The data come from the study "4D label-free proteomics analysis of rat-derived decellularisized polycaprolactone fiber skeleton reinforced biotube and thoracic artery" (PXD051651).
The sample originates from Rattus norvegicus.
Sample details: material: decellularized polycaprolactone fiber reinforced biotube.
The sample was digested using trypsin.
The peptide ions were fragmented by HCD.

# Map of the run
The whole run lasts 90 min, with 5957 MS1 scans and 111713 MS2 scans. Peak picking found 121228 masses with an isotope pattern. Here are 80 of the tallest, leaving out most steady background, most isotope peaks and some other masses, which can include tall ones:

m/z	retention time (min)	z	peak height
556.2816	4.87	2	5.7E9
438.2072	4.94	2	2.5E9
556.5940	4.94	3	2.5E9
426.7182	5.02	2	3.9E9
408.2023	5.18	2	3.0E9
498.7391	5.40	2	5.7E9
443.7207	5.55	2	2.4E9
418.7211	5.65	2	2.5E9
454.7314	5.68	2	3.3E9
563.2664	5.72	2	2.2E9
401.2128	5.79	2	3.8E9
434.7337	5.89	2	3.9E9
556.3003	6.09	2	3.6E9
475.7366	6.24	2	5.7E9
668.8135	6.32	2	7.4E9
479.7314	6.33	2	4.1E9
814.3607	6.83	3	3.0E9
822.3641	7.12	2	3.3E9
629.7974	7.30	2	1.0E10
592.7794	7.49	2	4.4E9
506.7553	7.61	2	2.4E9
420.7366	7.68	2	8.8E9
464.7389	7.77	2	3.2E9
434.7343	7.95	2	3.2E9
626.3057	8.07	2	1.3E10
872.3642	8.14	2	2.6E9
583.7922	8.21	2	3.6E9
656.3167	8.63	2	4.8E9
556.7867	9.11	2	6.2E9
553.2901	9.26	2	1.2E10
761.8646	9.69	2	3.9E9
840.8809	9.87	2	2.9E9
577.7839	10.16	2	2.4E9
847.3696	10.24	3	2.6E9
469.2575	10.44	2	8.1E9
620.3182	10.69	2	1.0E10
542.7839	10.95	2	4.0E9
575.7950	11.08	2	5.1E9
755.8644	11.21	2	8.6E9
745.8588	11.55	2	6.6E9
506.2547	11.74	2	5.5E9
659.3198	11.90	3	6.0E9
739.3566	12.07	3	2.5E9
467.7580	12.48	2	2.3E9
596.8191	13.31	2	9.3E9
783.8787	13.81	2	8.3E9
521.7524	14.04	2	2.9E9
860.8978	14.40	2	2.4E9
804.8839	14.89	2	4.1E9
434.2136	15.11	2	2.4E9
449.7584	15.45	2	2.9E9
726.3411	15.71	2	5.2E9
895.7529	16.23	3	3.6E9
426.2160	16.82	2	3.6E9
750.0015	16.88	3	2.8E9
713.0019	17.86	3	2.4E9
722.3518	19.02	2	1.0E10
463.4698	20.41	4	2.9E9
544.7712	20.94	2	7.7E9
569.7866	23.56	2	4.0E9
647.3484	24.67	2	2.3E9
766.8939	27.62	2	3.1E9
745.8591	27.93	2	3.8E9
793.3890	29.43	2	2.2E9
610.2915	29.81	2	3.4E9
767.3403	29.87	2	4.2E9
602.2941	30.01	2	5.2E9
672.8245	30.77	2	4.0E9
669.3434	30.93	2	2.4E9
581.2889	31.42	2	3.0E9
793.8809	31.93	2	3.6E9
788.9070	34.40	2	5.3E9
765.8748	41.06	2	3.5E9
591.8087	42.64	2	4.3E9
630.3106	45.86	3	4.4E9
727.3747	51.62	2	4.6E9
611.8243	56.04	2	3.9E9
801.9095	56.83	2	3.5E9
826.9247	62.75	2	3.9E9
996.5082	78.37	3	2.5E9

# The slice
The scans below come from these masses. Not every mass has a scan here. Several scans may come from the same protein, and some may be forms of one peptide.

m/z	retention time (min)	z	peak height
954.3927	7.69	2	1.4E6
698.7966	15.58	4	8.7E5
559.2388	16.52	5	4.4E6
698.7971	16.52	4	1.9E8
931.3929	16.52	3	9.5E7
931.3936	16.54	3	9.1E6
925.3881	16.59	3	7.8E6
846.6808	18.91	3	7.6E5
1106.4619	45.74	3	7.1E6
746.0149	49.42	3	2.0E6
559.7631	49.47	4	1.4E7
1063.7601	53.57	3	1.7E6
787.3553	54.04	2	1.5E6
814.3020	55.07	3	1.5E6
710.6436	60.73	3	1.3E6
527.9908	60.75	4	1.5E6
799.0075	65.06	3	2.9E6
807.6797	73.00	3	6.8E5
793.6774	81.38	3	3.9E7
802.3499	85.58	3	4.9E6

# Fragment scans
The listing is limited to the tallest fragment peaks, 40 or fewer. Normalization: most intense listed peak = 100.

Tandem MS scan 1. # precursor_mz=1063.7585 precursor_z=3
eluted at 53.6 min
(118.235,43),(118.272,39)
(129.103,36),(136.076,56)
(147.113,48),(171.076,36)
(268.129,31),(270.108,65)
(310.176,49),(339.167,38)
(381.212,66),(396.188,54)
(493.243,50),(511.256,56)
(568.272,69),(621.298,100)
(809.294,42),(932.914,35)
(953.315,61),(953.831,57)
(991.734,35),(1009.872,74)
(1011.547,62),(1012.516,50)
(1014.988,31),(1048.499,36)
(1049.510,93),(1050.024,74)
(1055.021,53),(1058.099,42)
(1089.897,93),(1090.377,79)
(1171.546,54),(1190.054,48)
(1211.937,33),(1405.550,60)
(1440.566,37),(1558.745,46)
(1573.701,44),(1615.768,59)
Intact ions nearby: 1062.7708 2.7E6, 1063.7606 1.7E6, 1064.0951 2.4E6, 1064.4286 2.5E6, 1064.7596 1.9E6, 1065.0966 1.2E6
Ranked matches:
* SEC[Carbamidomethyl]C[Carbamidomethyl]C[Carbamidomethyl]DGGRGWGPHC[Carbamidomethyl]EIC[Carbamidomethyl]PFEGTVAYK	90%
Marked peaks: 1089.897 (b18^2), 1009.872 (b17^2), 381.212 (y3), 953.315 (b16^2), 136.076 (Y immonium), 1171.546 (y10), 310.176 (y2), 147.113 (y1), 1573.701 (y13), 1058.099 (precursor-NH3^3), 1440.566 (b25^2), 129.103 (y1-H2O), 932.914 (y16^2), 991.734 (y25^3), 1211.937 (b20^2)

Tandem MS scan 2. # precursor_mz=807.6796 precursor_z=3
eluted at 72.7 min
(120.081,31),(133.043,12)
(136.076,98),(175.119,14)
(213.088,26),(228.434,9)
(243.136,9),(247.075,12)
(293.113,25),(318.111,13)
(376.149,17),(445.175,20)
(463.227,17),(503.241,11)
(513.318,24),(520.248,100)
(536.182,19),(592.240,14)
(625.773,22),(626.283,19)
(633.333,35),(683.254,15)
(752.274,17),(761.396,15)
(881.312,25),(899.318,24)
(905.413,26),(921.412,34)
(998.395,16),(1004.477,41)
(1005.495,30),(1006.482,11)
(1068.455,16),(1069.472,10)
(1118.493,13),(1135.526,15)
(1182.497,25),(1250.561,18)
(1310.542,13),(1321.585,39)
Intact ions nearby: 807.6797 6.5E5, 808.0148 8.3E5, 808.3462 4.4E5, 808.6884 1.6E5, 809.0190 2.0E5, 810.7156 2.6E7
Ranked matches:
* [Delta:H(2)C(2)]-EGYC[Carbamidomethyl]FSEVLQNM[Oxidation]C[Carbamidomethyl]QIGSSNR	90%
Marked peaks: 520.248 (y5), 136.076 (Y immonium), 633.333 (y6), 921.412 (y8), 120.081 (F immonium), 213.088 (b2), 1182.497 (y10), 881.312 (b7-H2O), 899.318 (b7), 536.182 (b4), 463.227 (y4), 376.149 (b3), 752.274 (b6-H2O), 1068.455 (y9), 998.395 (b8), 761.396 (y7), 683.254 (b5), 175.119 (y1), 1310.542 (y11), 133.043 (C(cam) immonium)

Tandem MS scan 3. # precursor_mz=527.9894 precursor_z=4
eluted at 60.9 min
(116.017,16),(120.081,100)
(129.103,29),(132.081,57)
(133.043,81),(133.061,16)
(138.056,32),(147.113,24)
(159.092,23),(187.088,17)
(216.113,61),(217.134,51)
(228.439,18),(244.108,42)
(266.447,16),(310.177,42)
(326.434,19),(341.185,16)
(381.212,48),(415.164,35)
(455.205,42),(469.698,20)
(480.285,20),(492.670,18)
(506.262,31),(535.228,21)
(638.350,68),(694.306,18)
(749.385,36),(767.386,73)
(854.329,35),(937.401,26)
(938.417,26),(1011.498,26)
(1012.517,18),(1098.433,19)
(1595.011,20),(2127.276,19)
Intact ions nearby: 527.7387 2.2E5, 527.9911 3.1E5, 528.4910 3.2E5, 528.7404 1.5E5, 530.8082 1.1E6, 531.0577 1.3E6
Ranked matches:
* GWGPHC[Carbamidomethyl]EIC[Carbamidomethyl]PFEGTVAYK with an M+1 precursor	99%
Marked peaks: 120.081 (F immonium), 133.043 (C(cam) immonium), 767.386 (y7), 638.350 (y6), 216.113 (a2), 381.212 (y3), 244.108 (b2), 310.177 (y2), 749.385 (y7-H2O), 506.262 (y9^2), 129.103 (y1-H2O), 937.401 (b8), 147.113 (y1), 159.092 (W immonium), 480.285 (y4)

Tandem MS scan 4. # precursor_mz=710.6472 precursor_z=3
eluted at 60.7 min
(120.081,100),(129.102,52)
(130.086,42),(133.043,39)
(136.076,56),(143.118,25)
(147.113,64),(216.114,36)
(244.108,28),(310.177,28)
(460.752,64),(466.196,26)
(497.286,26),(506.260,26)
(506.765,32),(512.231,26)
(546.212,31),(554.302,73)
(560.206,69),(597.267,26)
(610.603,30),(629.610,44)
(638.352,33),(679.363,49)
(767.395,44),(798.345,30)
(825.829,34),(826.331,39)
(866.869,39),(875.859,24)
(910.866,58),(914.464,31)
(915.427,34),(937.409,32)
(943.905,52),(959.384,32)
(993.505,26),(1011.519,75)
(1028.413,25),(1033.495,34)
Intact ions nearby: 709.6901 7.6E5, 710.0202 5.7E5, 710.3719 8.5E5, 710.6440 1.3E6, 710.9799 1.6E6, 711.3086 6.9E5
Ranked matches:
* GWGPHC[Carbamidomethyl]EIC[Carbamidomethyl]PFEGTVAYK plus a sodium ion in place of a proton (+21.982 Da), site not determined	90%
Marked peaks: 120.081 (F immonium), 1011.519 (y9), 560.206 (b9^2), 147.113 (y1), 910.866 (b16^2), 136.076 (Y immonium), 943.905 (y16^2), 129.102 (y1-H2O), 629.610 (y16^3), 767.395 (y7), 130.086 (y1-NH3), 133.043 (C(cam) immonium), 866.869 (y14^2), 826.331 (b14^2 isotope), 216.114 (a2), 825.829 (b14^2), 638.352 (y6), 506.765 (y9^2 isotope), 959.384 (b8), 914.464 (y8), 610.603 (y15^3), 798.345 (y13^2), 244.108 (b2), 310.177 (y2), 506.260 (y9^2), 993.505 (y9-H2O)

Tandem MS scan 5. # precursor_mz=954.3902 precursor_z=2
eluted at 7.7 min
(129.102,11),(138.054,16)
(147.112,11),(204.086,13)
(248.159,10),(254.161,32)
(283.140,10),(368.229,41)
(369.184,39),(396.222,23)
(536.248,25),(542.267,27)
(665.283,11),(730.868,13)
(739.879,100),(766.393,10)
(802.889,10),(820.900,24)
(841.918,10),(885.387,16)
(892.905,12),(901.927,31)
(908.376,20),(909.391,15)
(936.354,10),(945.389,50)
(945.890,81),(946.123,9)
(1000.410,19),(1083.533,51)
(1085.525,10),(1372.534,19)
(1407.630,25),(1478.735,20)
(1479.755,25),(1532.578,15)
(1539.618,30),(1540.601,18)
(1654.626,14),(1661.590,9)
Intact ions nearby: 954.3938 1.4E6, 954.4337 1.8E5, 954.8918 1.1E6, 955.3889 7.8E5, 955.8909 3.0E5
Ranked matches:
* RPDGEGC[Carbamidomethyl]IDENEC[Carbamidomethyl]QTK	90%
Marked peaks: 945.890 (precursor-NH3^2), 945.389 (precursor-H2O^2), 369.184 (b3), 254.161 (b2), 1539.618 (y13), 536.248 (y4), 908.376 (y7), 1000.410 (b9), 1372.534 (b12), 885.387 (b8), 1532.578 (b13), 1654.626 (y14), 147.112 (y1), 665.283 (y5), 129.102 (y1-H2O), 248.159 (y2)

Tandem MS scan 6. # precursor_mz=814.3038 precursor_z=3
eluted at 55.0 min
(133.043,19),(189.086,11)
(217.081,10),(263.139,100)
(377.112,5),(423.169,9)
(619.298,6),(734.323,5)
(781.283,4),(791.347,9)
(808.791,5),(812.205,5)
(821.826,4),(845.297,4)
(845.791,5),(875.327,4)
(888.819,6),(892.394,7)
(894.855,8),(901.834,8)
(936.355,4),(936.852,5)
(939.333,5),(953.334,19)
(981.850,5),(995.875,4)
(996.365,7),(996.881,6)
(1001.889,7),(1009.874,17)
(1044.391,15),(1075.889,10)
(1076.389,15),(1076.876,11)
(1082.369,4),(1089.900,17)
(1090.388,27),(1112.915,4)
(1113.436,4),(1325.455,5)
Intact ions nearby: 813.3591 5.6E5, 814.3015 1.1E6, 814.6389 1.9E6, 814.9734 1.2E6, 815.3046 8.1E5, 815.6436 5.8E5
Against scan 1, this peptide measures about 748.36 Da lighter. The peaks in common include scan 1's b16^2, b17^2 and b18^2.
Ranked matches:
* SEC[Carbamidomethyl]C[Carbamidomethyl]C[Carbamidomethyl]DGGRGWGPHC[Carbamidomethyl]EIC[Carbamidomethyl]PF	90%
Marked peaks: 263.139 (y2), 953.334 (b16^2), 133.043 (C(cam) immonium), 1089.900 (b18^2), 1009.874 (b17^2), 189.086 (a2), 217.081 (b2), 423.169 (y3), 888.819 (b15^2), 1325.455 (b11), 377.112 (b3), 812.205 (b6), 808.791 (b14^2), 1112.915 (y18^2)

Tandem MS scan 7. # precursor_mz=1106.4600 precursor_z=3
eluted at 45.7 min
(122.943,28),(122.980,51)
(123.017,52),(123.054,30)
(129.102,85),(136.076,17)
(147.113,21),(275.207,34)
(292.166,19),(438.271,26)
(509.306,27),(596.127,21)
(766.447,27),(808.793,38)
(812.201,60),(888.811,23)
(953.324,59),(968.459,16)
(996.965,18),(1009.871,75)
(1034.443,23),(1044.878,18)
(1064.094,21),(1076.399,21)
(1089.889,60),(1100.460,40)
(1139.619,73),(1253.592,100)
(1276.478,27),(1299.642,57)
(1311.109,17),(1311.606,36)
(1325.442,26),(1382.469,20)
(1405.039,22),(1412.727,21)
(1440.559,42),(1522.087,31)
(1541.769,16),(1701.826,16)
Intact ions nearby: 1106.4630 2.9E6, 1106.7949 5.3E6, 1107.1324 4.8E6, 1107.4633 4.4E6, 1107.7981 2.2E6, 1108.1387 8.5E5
Against scan 1, this peptide measures about 128.10 Da heavier. The peaks in common include that scan's b16^2, b17^2, b18^2, b25^2 and y1. Moved by the same mass, divided by the ion's charge: that scan's y2 to 438.271 (y3 here), y3 to 509.306 (y4 here), y10 to 1299.642 (y11 here), y16^2 to 996.965 (y17^2 here), y25^3 to 1034.443 (y26^3 here).
Ranked matches:
* SEC[Carbamidomethyl]C[Carbamidomethyl]C[Carbamidomethyl]DGGRGWGPHC[Carbamidomethyl]EIC[Carbamidomethyl]PFEGTVAYKK	99%
Marked peaks: 1253.592 (y22^2), 129.102 (y1-H2O), 1009.871 (b17^2), 1139.619 (y10), 812.201 (b6), 1089.889 (b18^2), 953.324 (b16^2), 1299.642 (y11), 1440.559 (b25^2), 1100.460 (precursor-H2O^3), 808.793 (b14^2), 1311.606 (y23^2 isotope), 275.207 (y2), 1522.087 (b26^2), 1276.478 (b21^2), 509.306 (y4), 766.447 (y7), 438.271 (y3), 1325.442 (b11), 888.811 (b15^2), 1034.443 (y26^3), 1405.039 (b24^2), 596.127 (C[Carbamidomethyl]C[Carbamidomethyl]C[Carbamidomethyl]D internal), 147.113 (y1), 1412.727 (y12), 1382.469 (b12), 292.166 (YK internal), 996.965 (y17^2), 1311.109 (y23^2), 136.076 (Y immonium), 968.459 (y16^2), 1541.769 (y13)

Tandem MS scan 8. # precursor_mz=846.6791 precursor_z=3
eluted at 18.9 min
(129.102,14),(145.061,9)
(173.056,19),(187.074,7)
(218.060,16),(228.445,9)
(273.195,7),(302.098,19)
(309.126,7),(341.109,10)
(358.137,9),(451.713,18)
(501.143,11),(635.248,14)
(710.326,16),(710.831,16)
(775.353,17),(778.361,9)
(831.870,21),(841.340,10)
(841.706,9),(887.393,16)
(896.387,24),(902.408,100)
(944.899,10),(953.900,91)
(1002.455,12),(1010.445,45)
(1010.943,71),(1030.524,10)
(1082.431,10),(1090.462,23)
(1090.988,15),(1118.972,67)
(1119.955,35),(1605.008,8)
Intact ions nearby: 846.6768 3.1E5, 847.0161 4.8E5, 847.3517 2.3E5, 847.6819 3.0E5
Ranked matches:
* DGEGC[Carbamidomethyl]IDENEC[Carbamidomethyl]QTKPGIC[Carbamidomethyl]ENGR	99%
Marked peaks: 902.408 (y8), 953.900 (y16^2), 1010.943 (y17^2 isotope), 1118.972 (y19^2), 1010.445 (y17^2), 896.387 (y15^2), 1090.462 (y18^2), 831.870 (y14^2), 173.056 (b2), 302.098 (b3), 451.713 (y8^2), 710.831 (y12^2 isotope), 887.393 (y15-H2O^2), 710.326 (y12^2), 218.060 (GC[Carbamidomethyl] internal), 635.248 (y5), 501.143 (b5-H2O), 944.899 (y16-H2O^2), 1030.524 (y9), 341.109 (b4-H2O), 145.061 (a2), 309.126 (y5-H2O^2)

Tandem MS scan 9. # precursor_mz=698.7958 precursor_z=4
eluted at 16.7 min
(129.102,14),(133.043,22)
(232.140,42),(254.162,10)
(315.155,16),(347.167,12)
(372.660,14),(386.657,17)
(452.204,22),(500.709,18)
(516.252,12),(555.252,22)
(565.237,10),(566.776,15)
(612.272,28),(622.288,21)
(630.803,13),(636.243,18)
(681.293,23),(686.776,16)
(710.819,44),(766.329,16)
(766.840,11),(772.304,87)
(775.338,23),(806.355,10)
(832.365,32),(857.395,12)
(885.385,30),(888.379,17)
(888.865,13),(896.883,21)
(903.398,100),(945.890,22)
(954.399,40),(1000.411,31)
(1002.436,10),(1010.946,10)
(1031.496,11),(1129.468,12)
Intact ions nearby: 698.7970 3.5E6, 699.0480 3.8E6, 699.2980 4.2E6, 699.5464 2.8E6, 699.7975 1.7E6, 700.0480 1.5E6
Against scan 5, the neutral mass is about 884.39 Da heavier. The peaks in common include that scan's b2, b8 and b9. Shifted by that mass: that scan's y1 to 1031.496 (y9 here).
Ranked matches:
* RPDGEGC[Carbamidomethyl]IDENEC[Carbamidomethyl]QTKPGIC[Carbamidomethyl]EN[Deamidated]GR	99%
Marked peaks: 903.398 (y8), 772.304 (b7), 710.819 (y12^2), 232.140 (y2), 954.399 (y16^2), 832.365 (y14^2), 1000.411 (b9), 885.385 (b8), 612.272 (b6), 775.338 (y13^2), 945.890 (y16-NH3^2), 452.204 (y8^2), 555.252 (b5), 133.043 (C(cam) immonium), 622.288 (y11-NH3^2), 896.883 (y15^2), 636.243 (y5), 500.709 (b9^2), 386.657 (b7^2), 888.379 (y15-NH3^2), 686.776 (b12^2), 766.329 (y13-H2O^2), 566.776 (y10^2), 630.803 (y11^2), 516.252 (y9^2), 1129.468 (b10), 857.395 (a8), 347.167 (y3), 1031.496 (y9), 565.237 (b10^2), 254.162 (b2), 1010.946 (y17^2), 806.355 (y7), 1002.436 (y17-NH3^2)

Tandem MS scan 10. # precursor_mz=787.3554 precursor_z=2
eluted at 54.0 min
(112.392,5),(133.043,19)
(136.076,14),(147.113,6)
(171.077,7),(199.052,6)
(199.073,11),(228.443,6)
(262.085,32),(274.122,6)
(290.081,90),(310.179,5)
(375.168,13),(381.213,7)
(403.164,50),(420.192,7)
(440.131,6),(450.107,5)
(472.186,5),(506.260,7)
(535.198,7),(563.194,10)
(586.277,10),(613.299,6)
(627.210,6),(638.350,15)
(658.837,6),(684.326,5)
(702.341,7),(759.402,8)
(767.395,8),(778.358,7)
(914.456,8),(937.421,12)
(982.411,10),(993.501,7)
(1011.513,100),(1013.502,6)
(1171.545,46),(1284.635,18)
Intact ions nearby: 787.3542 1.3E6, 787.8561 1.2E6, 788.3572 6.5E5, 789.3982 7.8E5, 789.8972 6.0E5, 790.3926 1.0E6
Against scan 1, the neutral mass is about 1615.56 Da lighter. Shared peaks include scan 1's y1, y2, y3 and y10.
Ranked matches:
* C[Carbamidomethyl]EIC[Carbamidomethyl]PFEGTVAYK	99%
Marked peaks: 1011.513 (y9), 290.081 (b2), 403.164 (b3), 1171.545 (y10), 262.085 (a2), 133.043 (a1), 1284.635 (y11), 638.350 (y6), 136.076 (Y immonium), 375.168 (a3), 586.277 (y10^2), 563.194 (b4), 914.456 (y8), 767.395 (y7), 506.260 (y9^2), 381.213 (y3), 535.198 (a4), 993.501 (y9-H2O), 147.113 (y1), 274.122 (IC[Carbamidomethyl] internal), 310.179 (y2)

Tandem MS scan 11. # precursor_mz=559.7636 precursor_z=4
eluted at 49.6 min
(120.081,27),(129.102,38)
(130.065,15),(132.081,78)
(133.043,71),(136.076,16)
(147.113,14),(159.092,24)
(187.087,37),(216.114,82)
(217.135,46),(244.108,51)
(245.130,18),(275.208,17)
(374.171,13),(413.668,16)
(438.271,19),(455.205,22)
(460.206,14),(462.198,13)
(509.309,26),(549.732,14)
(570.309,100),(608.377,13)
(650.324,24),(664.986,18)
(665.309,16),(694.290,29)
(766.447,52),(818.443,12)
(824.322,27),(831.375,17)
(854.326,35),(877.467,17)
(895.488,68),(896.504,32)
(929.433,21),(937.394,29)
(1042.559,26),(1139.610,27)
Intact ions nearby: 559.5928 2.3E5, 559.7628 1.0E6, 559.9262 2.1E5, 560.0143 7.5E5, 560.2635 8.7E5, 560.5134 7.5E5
Against scan 7, the neutral mass is about 1081.33 Da lighter. The peaks in common include that scan's y1, y2, y3, y4, y7 and y10. Shifted by that mass: that scan's b11 to 244.108 (b2 here).
Ranked matches:
* GWGPHC[Carbamidomethyl]EIC[Carbamidomethyl]PFEGTVAYKK	99%
Marked peaks: 570.309 (y10^2), 216.114 (a2), 133.043 (C(cam) immonium), 895.488 (y8), 766.447 (y7), 244.108 (b2), 217.135 (PF-CO internal), 129.102 (y1-H2O), 937.394 (b8), 120.081 (F immonium), 824.322 (b7), 1139.610 (y10), 1042.559 (y9), 509.309 (y4), 159.092 (W immonium), 650.324 (y11^2), 438.271 (y3), 664.986 (y17^3), 245.130 (PF internal), 275.208 (y2), 136.076 (Y immonium), 147.113 (y1), 608.377 (y5), 374.171 (PFE internal)

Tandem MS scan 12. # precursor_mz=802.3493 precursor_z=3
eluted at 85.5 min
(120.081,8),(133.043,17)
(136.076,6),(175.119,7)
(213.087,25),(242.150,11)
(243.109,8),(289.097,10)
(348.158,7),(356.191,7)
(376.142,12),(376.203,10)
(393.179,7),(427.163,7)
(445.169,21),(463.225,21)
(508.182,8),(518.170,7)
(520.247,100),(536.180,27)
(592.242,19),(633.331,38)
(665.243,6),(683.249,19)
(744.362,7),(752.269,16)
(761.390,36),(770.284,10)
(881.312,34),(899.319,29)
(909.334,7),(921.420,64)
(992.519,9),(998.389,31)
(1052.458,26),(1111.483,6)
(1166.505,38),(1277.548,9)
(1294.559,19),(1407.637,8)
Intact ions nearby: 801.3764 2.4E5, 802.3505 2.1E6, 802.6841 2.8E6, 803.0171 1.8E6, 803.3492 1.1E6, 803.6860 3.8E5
Compared with scan 2, this peptide measures about 15.99 Da lighter. The peaks in common include scan 2's b7, b8, y1, y4, y5, y6, y7 and y8. Moved by the same mass: that scan's y9 to 1052.458, y10 to 1166.505, y11 to 1294.559.
Ranked matches:
* [Delta:H(2)C(2)]-EGYC[Carbamidomethyl]FSEVLQNMC[Carbamidomethyl]QIGSSNR	90%
Marked peaks: 520.247 (y5), 921.420 (y8), 633.331 (y6), 1166.505 (y10), 761.390 (y7), 881.312 (b7-H2O), 998.389 (b8), 899.319 (b7), 536.180 (b4), 1052.458 (y9), 213.087 (b2), 463.225 (y4), 683.249 (b5), 1294.559 (y11), 133.043 (C(cam) immonium), 752.269 (b6-H2O), 242.150 (LQ internal), 770.284 (b6), 289.097 (C[Carbamidomethyl]Q internal), 1277.548 (y11-NH3), 120.081 (F immonium), 243.109 (QN internal), 508.182 (a4), 1407.637 (y12), 175.119 (y1), 356.191 (LQN internal), 348.158 (a3), 518.170 (b4-H2O), 744.362 (y7-NH3), 665.243 (b5-H2O), 136.076 (Y immonium), 1111.483 (b9)

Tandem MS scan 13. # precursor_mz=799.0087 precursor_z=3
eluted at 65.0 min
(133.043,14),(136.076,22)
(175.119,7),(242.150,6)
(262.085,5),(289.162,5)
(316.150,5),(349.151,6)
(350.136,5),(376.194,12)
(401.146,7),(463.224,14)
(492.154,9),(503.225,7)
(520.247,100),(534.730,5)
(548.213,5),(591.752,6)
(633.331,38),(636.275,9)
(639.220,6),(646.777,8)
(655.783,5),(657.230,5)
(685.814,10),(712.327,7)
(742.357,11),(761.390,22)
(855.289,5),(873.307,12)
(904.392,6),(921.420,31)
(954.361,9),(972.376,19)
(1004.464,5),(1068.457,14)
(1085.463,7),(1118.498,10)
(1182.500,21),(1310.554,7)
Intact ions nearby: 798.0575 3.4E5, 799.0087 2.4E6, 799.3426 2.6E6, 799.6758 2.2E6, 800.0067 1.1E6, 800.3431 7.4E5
Compared with scan 2, this peptide measures about 26.01 Da lighter. Recurring here: that scan's y4, y5, y6, y7, y8, y9, y10 and y11. Moved by the same mass: scan 2's b3 to 350.136, b5 to 657.230, b7 to 873.307, b8 to 972.376.
Ranked matches:
* EGYC[Carbamidomethyl]FSEVLQNM[Oxidation]C[Carbamidomethyl]QIGSSNR	99%
Marked peaks: 520.247 (y5), 633.331 (y6), 921.420 (y8), 136.076 (Y immonium), 761.390 (y7), 1182.500 (y10), 972.376 (b8), 463.224 (y4), 133.043 (C(cam) immonium), 1068.457 (y9), 376.194 (y3), 873.307 (b7), 1118.498 (y10-CH4SO), 492.154 (b4-H2O), 954.361 (b8-H2O), 646.777 (y11-H2O^2), 1310.554 (y11), 503.225 (y5-NH3), 1085.463 (b9), 712.327 (y12^2), 175.119 (y1), 591.752 (y10^2), 639.220 (b5-H2O), 242.150 (LQ internal), 904.392 (y8-NH3), 316.150 (SEV internal), 1004.464 (y9-CH4SO), 855.289 (b7-H2O), 262.085 (NM[Oxidation] internal), 655.783 (y11^2), 534.730 (y9^2), 289.162 (y2), 350.136 (b3), 657.230 (b5)

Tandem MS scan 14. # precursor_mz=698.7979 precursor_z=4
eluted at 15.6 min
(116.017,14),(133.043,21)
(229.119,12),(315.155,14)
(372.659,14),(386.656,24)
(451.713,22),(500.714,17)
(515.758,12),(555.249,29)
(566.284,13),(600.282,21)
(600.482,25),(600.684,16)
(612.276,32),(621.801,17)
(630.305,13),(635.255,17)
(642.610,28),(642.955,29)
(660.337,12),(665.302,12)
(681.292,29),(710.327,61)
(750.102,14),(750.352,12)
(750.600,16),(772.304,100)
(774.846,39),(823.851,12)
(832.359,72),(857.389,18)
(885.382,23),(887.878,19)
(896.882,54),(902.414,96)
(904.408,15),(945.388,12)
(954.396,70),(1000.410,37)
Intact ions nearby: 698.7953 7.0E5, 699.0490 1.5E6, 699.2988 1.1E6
The same precursor as scan 9. A modification may sit on another residue here, which would move the fragments between the two sites. The peaks in common include that scan's b7, b7^2, b8, b9, b9^2, y14^2, y15^2 and y16^2.
Ranked matches:
* RPDGEGC[Carbamidomethyl]IDEN[Deamidated]EC[Carbamidomethyl]QTKPGIC[Carbamidomethyl]ENGR	98%
Marked peaks: 772.304 (b7), 902.414 (y8), 832.359 (y14^2), 954.396 (y16^2), 710.327 (y12^2), 896.882 (y15^2), 774.846 (y13^2), 1000.410 (b9), 612.276 (b6), 555.249 (b5), 386.656 (b7^2), 885.382 (b8), 451.713 (y8^2), 133.043 (C(cam) immonium), 887.878 (y15-H2O^2), 857.389 (a8), 500.714 (b9^2), 621.801 (y11-NH3^2), 635.255 (y5), 566.284 (y10^2), 630.305 (y11^2), 515.758 (y9^2), 229.119 (ID internal), 945.388 (y16-H2O^2), 823.851 (y14-NH3^2)

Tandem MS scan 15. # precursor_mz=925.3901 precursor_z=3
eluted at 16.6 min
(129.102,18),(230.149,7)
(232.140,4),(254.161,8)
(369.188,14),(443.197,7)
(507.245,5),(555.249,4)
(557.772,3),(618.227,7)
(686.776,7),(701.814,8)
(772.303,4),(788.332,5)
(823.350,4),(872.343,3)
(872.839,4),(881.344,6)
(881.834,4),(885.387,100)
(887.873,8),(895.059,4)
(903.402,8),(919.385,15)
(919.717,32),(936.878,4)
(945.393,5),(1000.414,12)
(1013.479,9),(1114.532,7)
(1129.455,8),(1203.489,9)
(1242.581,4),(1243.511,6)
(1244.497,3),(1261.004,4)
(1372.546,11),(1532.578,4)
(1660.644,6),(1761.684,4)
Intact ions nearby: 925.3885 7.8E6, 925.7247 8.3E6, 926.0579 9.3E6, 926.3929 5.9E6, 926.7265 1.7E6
Against scan 9, this peptide measures about 18.01 Da lighter. Shared peaks include that scan's b2, b5, b7, b8, b9, b10, b12^2 and y2. Moved by the same mass, divided by the ion's charge: that scan's y5 to 618.227, y7 to 788.332, y9 to 1013.479, y9^2 to 507.245, y10^2 to 557.772.
Ranked matches:
* RPDGEGC[Carbamidomethyl]IDENEC[Carbamidomethyl]QTKPGIC[Carbamidomethyl]EN[Ammonia-loss]GR	70%
Marked peaks: 885.387 (b8), 919.717 (precursor-NH3^3), 919.385 (precursor-H2O^3), 369.188 (b3), 1000.414 (b9), 1372.546 (b12), 1203.489 (y21^2), 1013.479 (y9), 887.873 (y15^2), 254.161 (b2), 1129.455 (b10), 701.814 (y12^2), 443.197 (b8^2), 1114.532 (y10), 230.149 (TK internal), 686.776 (b12^2), 618.227 (y5), 1660.644 (b14), 1243.511 (b11), 881.344 (b15^2), 507.245 (y9^2), 788.332 (y7), 945.393 (b16^2), 1532.578 (b13), 1261.004 (y22^2), 1761.684 (b15), 872.839 (b15-NH3^2), 772.303 (b7), 232.140 (y2), 555.249 (b5), 936.878 (b16-NH3^2), 1242.581 (y11), 823.350 (y14^2), 557.772 (y10^2), 872.343 (b15-H2O^2)

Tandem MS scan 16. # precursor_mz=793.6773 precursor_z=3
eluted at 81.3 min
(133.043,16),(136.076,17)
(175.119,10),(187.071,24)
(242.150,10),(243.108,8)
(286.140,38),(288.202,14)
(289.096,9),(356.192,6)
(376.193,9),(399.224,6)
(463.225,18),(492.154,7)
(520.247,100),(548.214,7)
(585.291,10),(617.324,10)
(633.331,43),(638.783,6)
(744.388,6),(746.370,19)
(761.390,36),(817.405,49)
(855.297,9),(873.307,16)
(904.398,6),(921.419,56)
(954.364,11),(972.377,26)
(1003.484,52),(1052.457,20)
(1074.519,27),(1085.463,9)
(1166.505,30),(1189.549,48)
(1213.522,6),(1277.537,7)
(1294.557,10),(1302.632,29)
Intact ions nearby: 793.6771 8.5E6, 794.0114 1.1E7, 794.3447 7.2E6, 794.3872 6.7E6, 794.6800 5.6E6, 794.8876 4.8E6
Relative to scan 13, this peptide measures about 15.99 Da lighter. The peaks in common include scan 13's b9, y1, y3, y4, y5, y6, y7 and y8. Moved by the same mass: scan 13's y9 to 1052.457, y10 to 1166.505, y11 to 1294.557.
Ranked matches:
* EGYC[Carbamidomethyl]FSEVLQNMC[Carbamidomethyl]QIGSSNR	99%
Marked peaks: 520.247 (y5), 921.419 (y8), 633.331 (y6), 761.390 (y7), 1166.505 (y10), 972.377 (b8), 187.071 (b2), 1052.457 (y9), 463.225 (y4), 136.076 (Y immonium), 133.043 (C(cam) immonium), 873.307 (b7), 954.364 (b8-H2O), 175.119 (y1), 1294.557 (y11), 242.150 (LQ internal), 376.193 (y3), 289.096 (C[Carbamidomethyl]Q internal), 1085.463 (b9), 855.297 (b7-H2O), 243.108 (QN internal), 1277.537 (y11-NH3), 492.154 (b4-H2O), 638.783 (y11-H2O^2), 356.192 (LQN internal), 904.398 (y8-NH3), 1213.522 (b10)

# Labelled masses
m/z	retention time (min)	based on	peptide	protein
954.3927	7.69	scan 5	RPDGEGC[Carbamidomethyl]IDENEC[Carbamidomethyl]QTK	Fbn1
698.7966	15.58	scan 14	RPDGEGC[Carbamidomethyl]IDEN[Deamidated]EC[Carbamidomethyl]QTKPGIC[Carbamidomethyl]ENGR	Fbn1
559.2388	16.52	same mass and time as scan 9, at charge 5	RPDGEGC[Carbamidomethyl]IDENEC[Carbamidomethyl]QTKPGIC[Carbamidomethyl]EN[Deamidated]GR	Fbn1
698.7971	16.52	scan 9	RPDGEGC[Carbamidomethyl]IDENEC[Carbamidomethyl]QTKPGIC[Carbamidomethyl]EN[Deamidated]GR	Fbn1
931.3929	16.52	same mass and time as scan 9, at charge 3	RPDGEGC[Carbamidomethyl]IDENEC[Carbamidomethyl]QTKPGIC[Carbamidomethyl]EN[Deamidated]GR	Fbn1
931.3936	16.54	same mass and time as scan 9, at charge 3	RPDGEGC[Carbamidomethyl]IDENEC[Carbamidomethyl]QTKPGIC[Carbamidomethyl]EN[Deamidated]GR	Fbn1
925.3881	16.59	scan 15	RPDGEGC[Carbamidomethyl]IDENEC[Carbamidomethyl]QTKPGIC[Carbamidomethyl]EN[Ammonia-loss]GR (uncertain)	Fbn1, if the peptide is right
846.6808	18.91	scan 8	DGEGC[Carbamidomethyl]IDENEC[Carbamidomethyl]QTKPGIC[Carbamidomethyl]ENGR	Fbn1
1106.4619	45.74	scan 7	SEC[Carbamidomethyl]C[Carbamidomethyl]C[Carbamidomethyl]DGGRGWGPHC[Carbamidomethyl]EIC[Carbamidomethyl]PFEGTVAYKK	Fbn1
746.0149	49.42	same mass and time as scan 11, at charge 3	GWGPHC[Carbamidomethyl]EIC[Carbamidomethyl]PFEGTVAYKK	Fbn1
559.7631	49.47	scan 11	GWGPHC[Carbamidomethyl]EIC[Carbamidomethyl]PFEGTVAYKK	Fbn1
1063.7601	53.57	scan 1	SEC[Carbamidomethyl]C[Carbamidomethyl]C[Carbamidomethyl]DGGRGWGPHC[Carbamidomethyl]EIC[Carbamidomethyl]PFEGTVAYK	Fbn1
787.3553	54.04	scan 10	C[Carbamidomethyl]EIC[Carbamidomethyl]PFEGTVAYK	Fbn1
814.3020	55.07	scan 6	SEC[Carbamidomethyl]C[Carbamidomethyl]C[Carbamidomethyl]DGGRGWGPHC[Carbamidomethyl]EIC[Carbamidomethyl]PF	Fbn1
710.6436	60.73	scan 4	GWGPHC[Carbamidomethyl]EIC[Carbamidomethyl]PFEGTVAYK, carrying a sodium ion in place of a proton (+21.982 Da) at an undetermined site	Fbn1
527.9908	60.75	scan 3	GWGPHC[Carbamidomethyl]EIC[Carbamidomethyl]PFEGTVAYK with an M+1 precursor	Fbn1
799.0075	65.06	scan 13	EGYC[Carbamidomethyl]FSEVLQNM[Oxidation]C[Carbamidomethyl]QIGSSNR	Fbn1
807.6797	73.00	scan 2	[Delta:H(2)C(2)]-EGYC[Carbamidomethyl]FSEVLQNM[Oxidation]C[Carbamidomethyl]QIGSSNR	Fbn1
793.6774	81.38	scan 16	EGYC[Carbamidomethyl]FSEVLQNMC[Carbamidomethyl]QIGSSNR	Fbn1
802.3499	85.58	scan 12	[Delta:H(2)C(2)]-EGYC[Carbamidomethyl]FSEVLQNMC[Carbamidomethyl]QIGSSNR	Fbn1

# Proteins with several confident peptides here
- Scans 1, 2, 3, 4, 5, 6, 7, 8, 9, 10, 11, 12, 13, 14 and 16: 10 peptides of Fibrillin-1 (Fbn1, A6HPX0). These scans cover residues 2284-2307, 2337-2356 and 2362-2389 of its 2872 residues. Scan 15 may belong here too.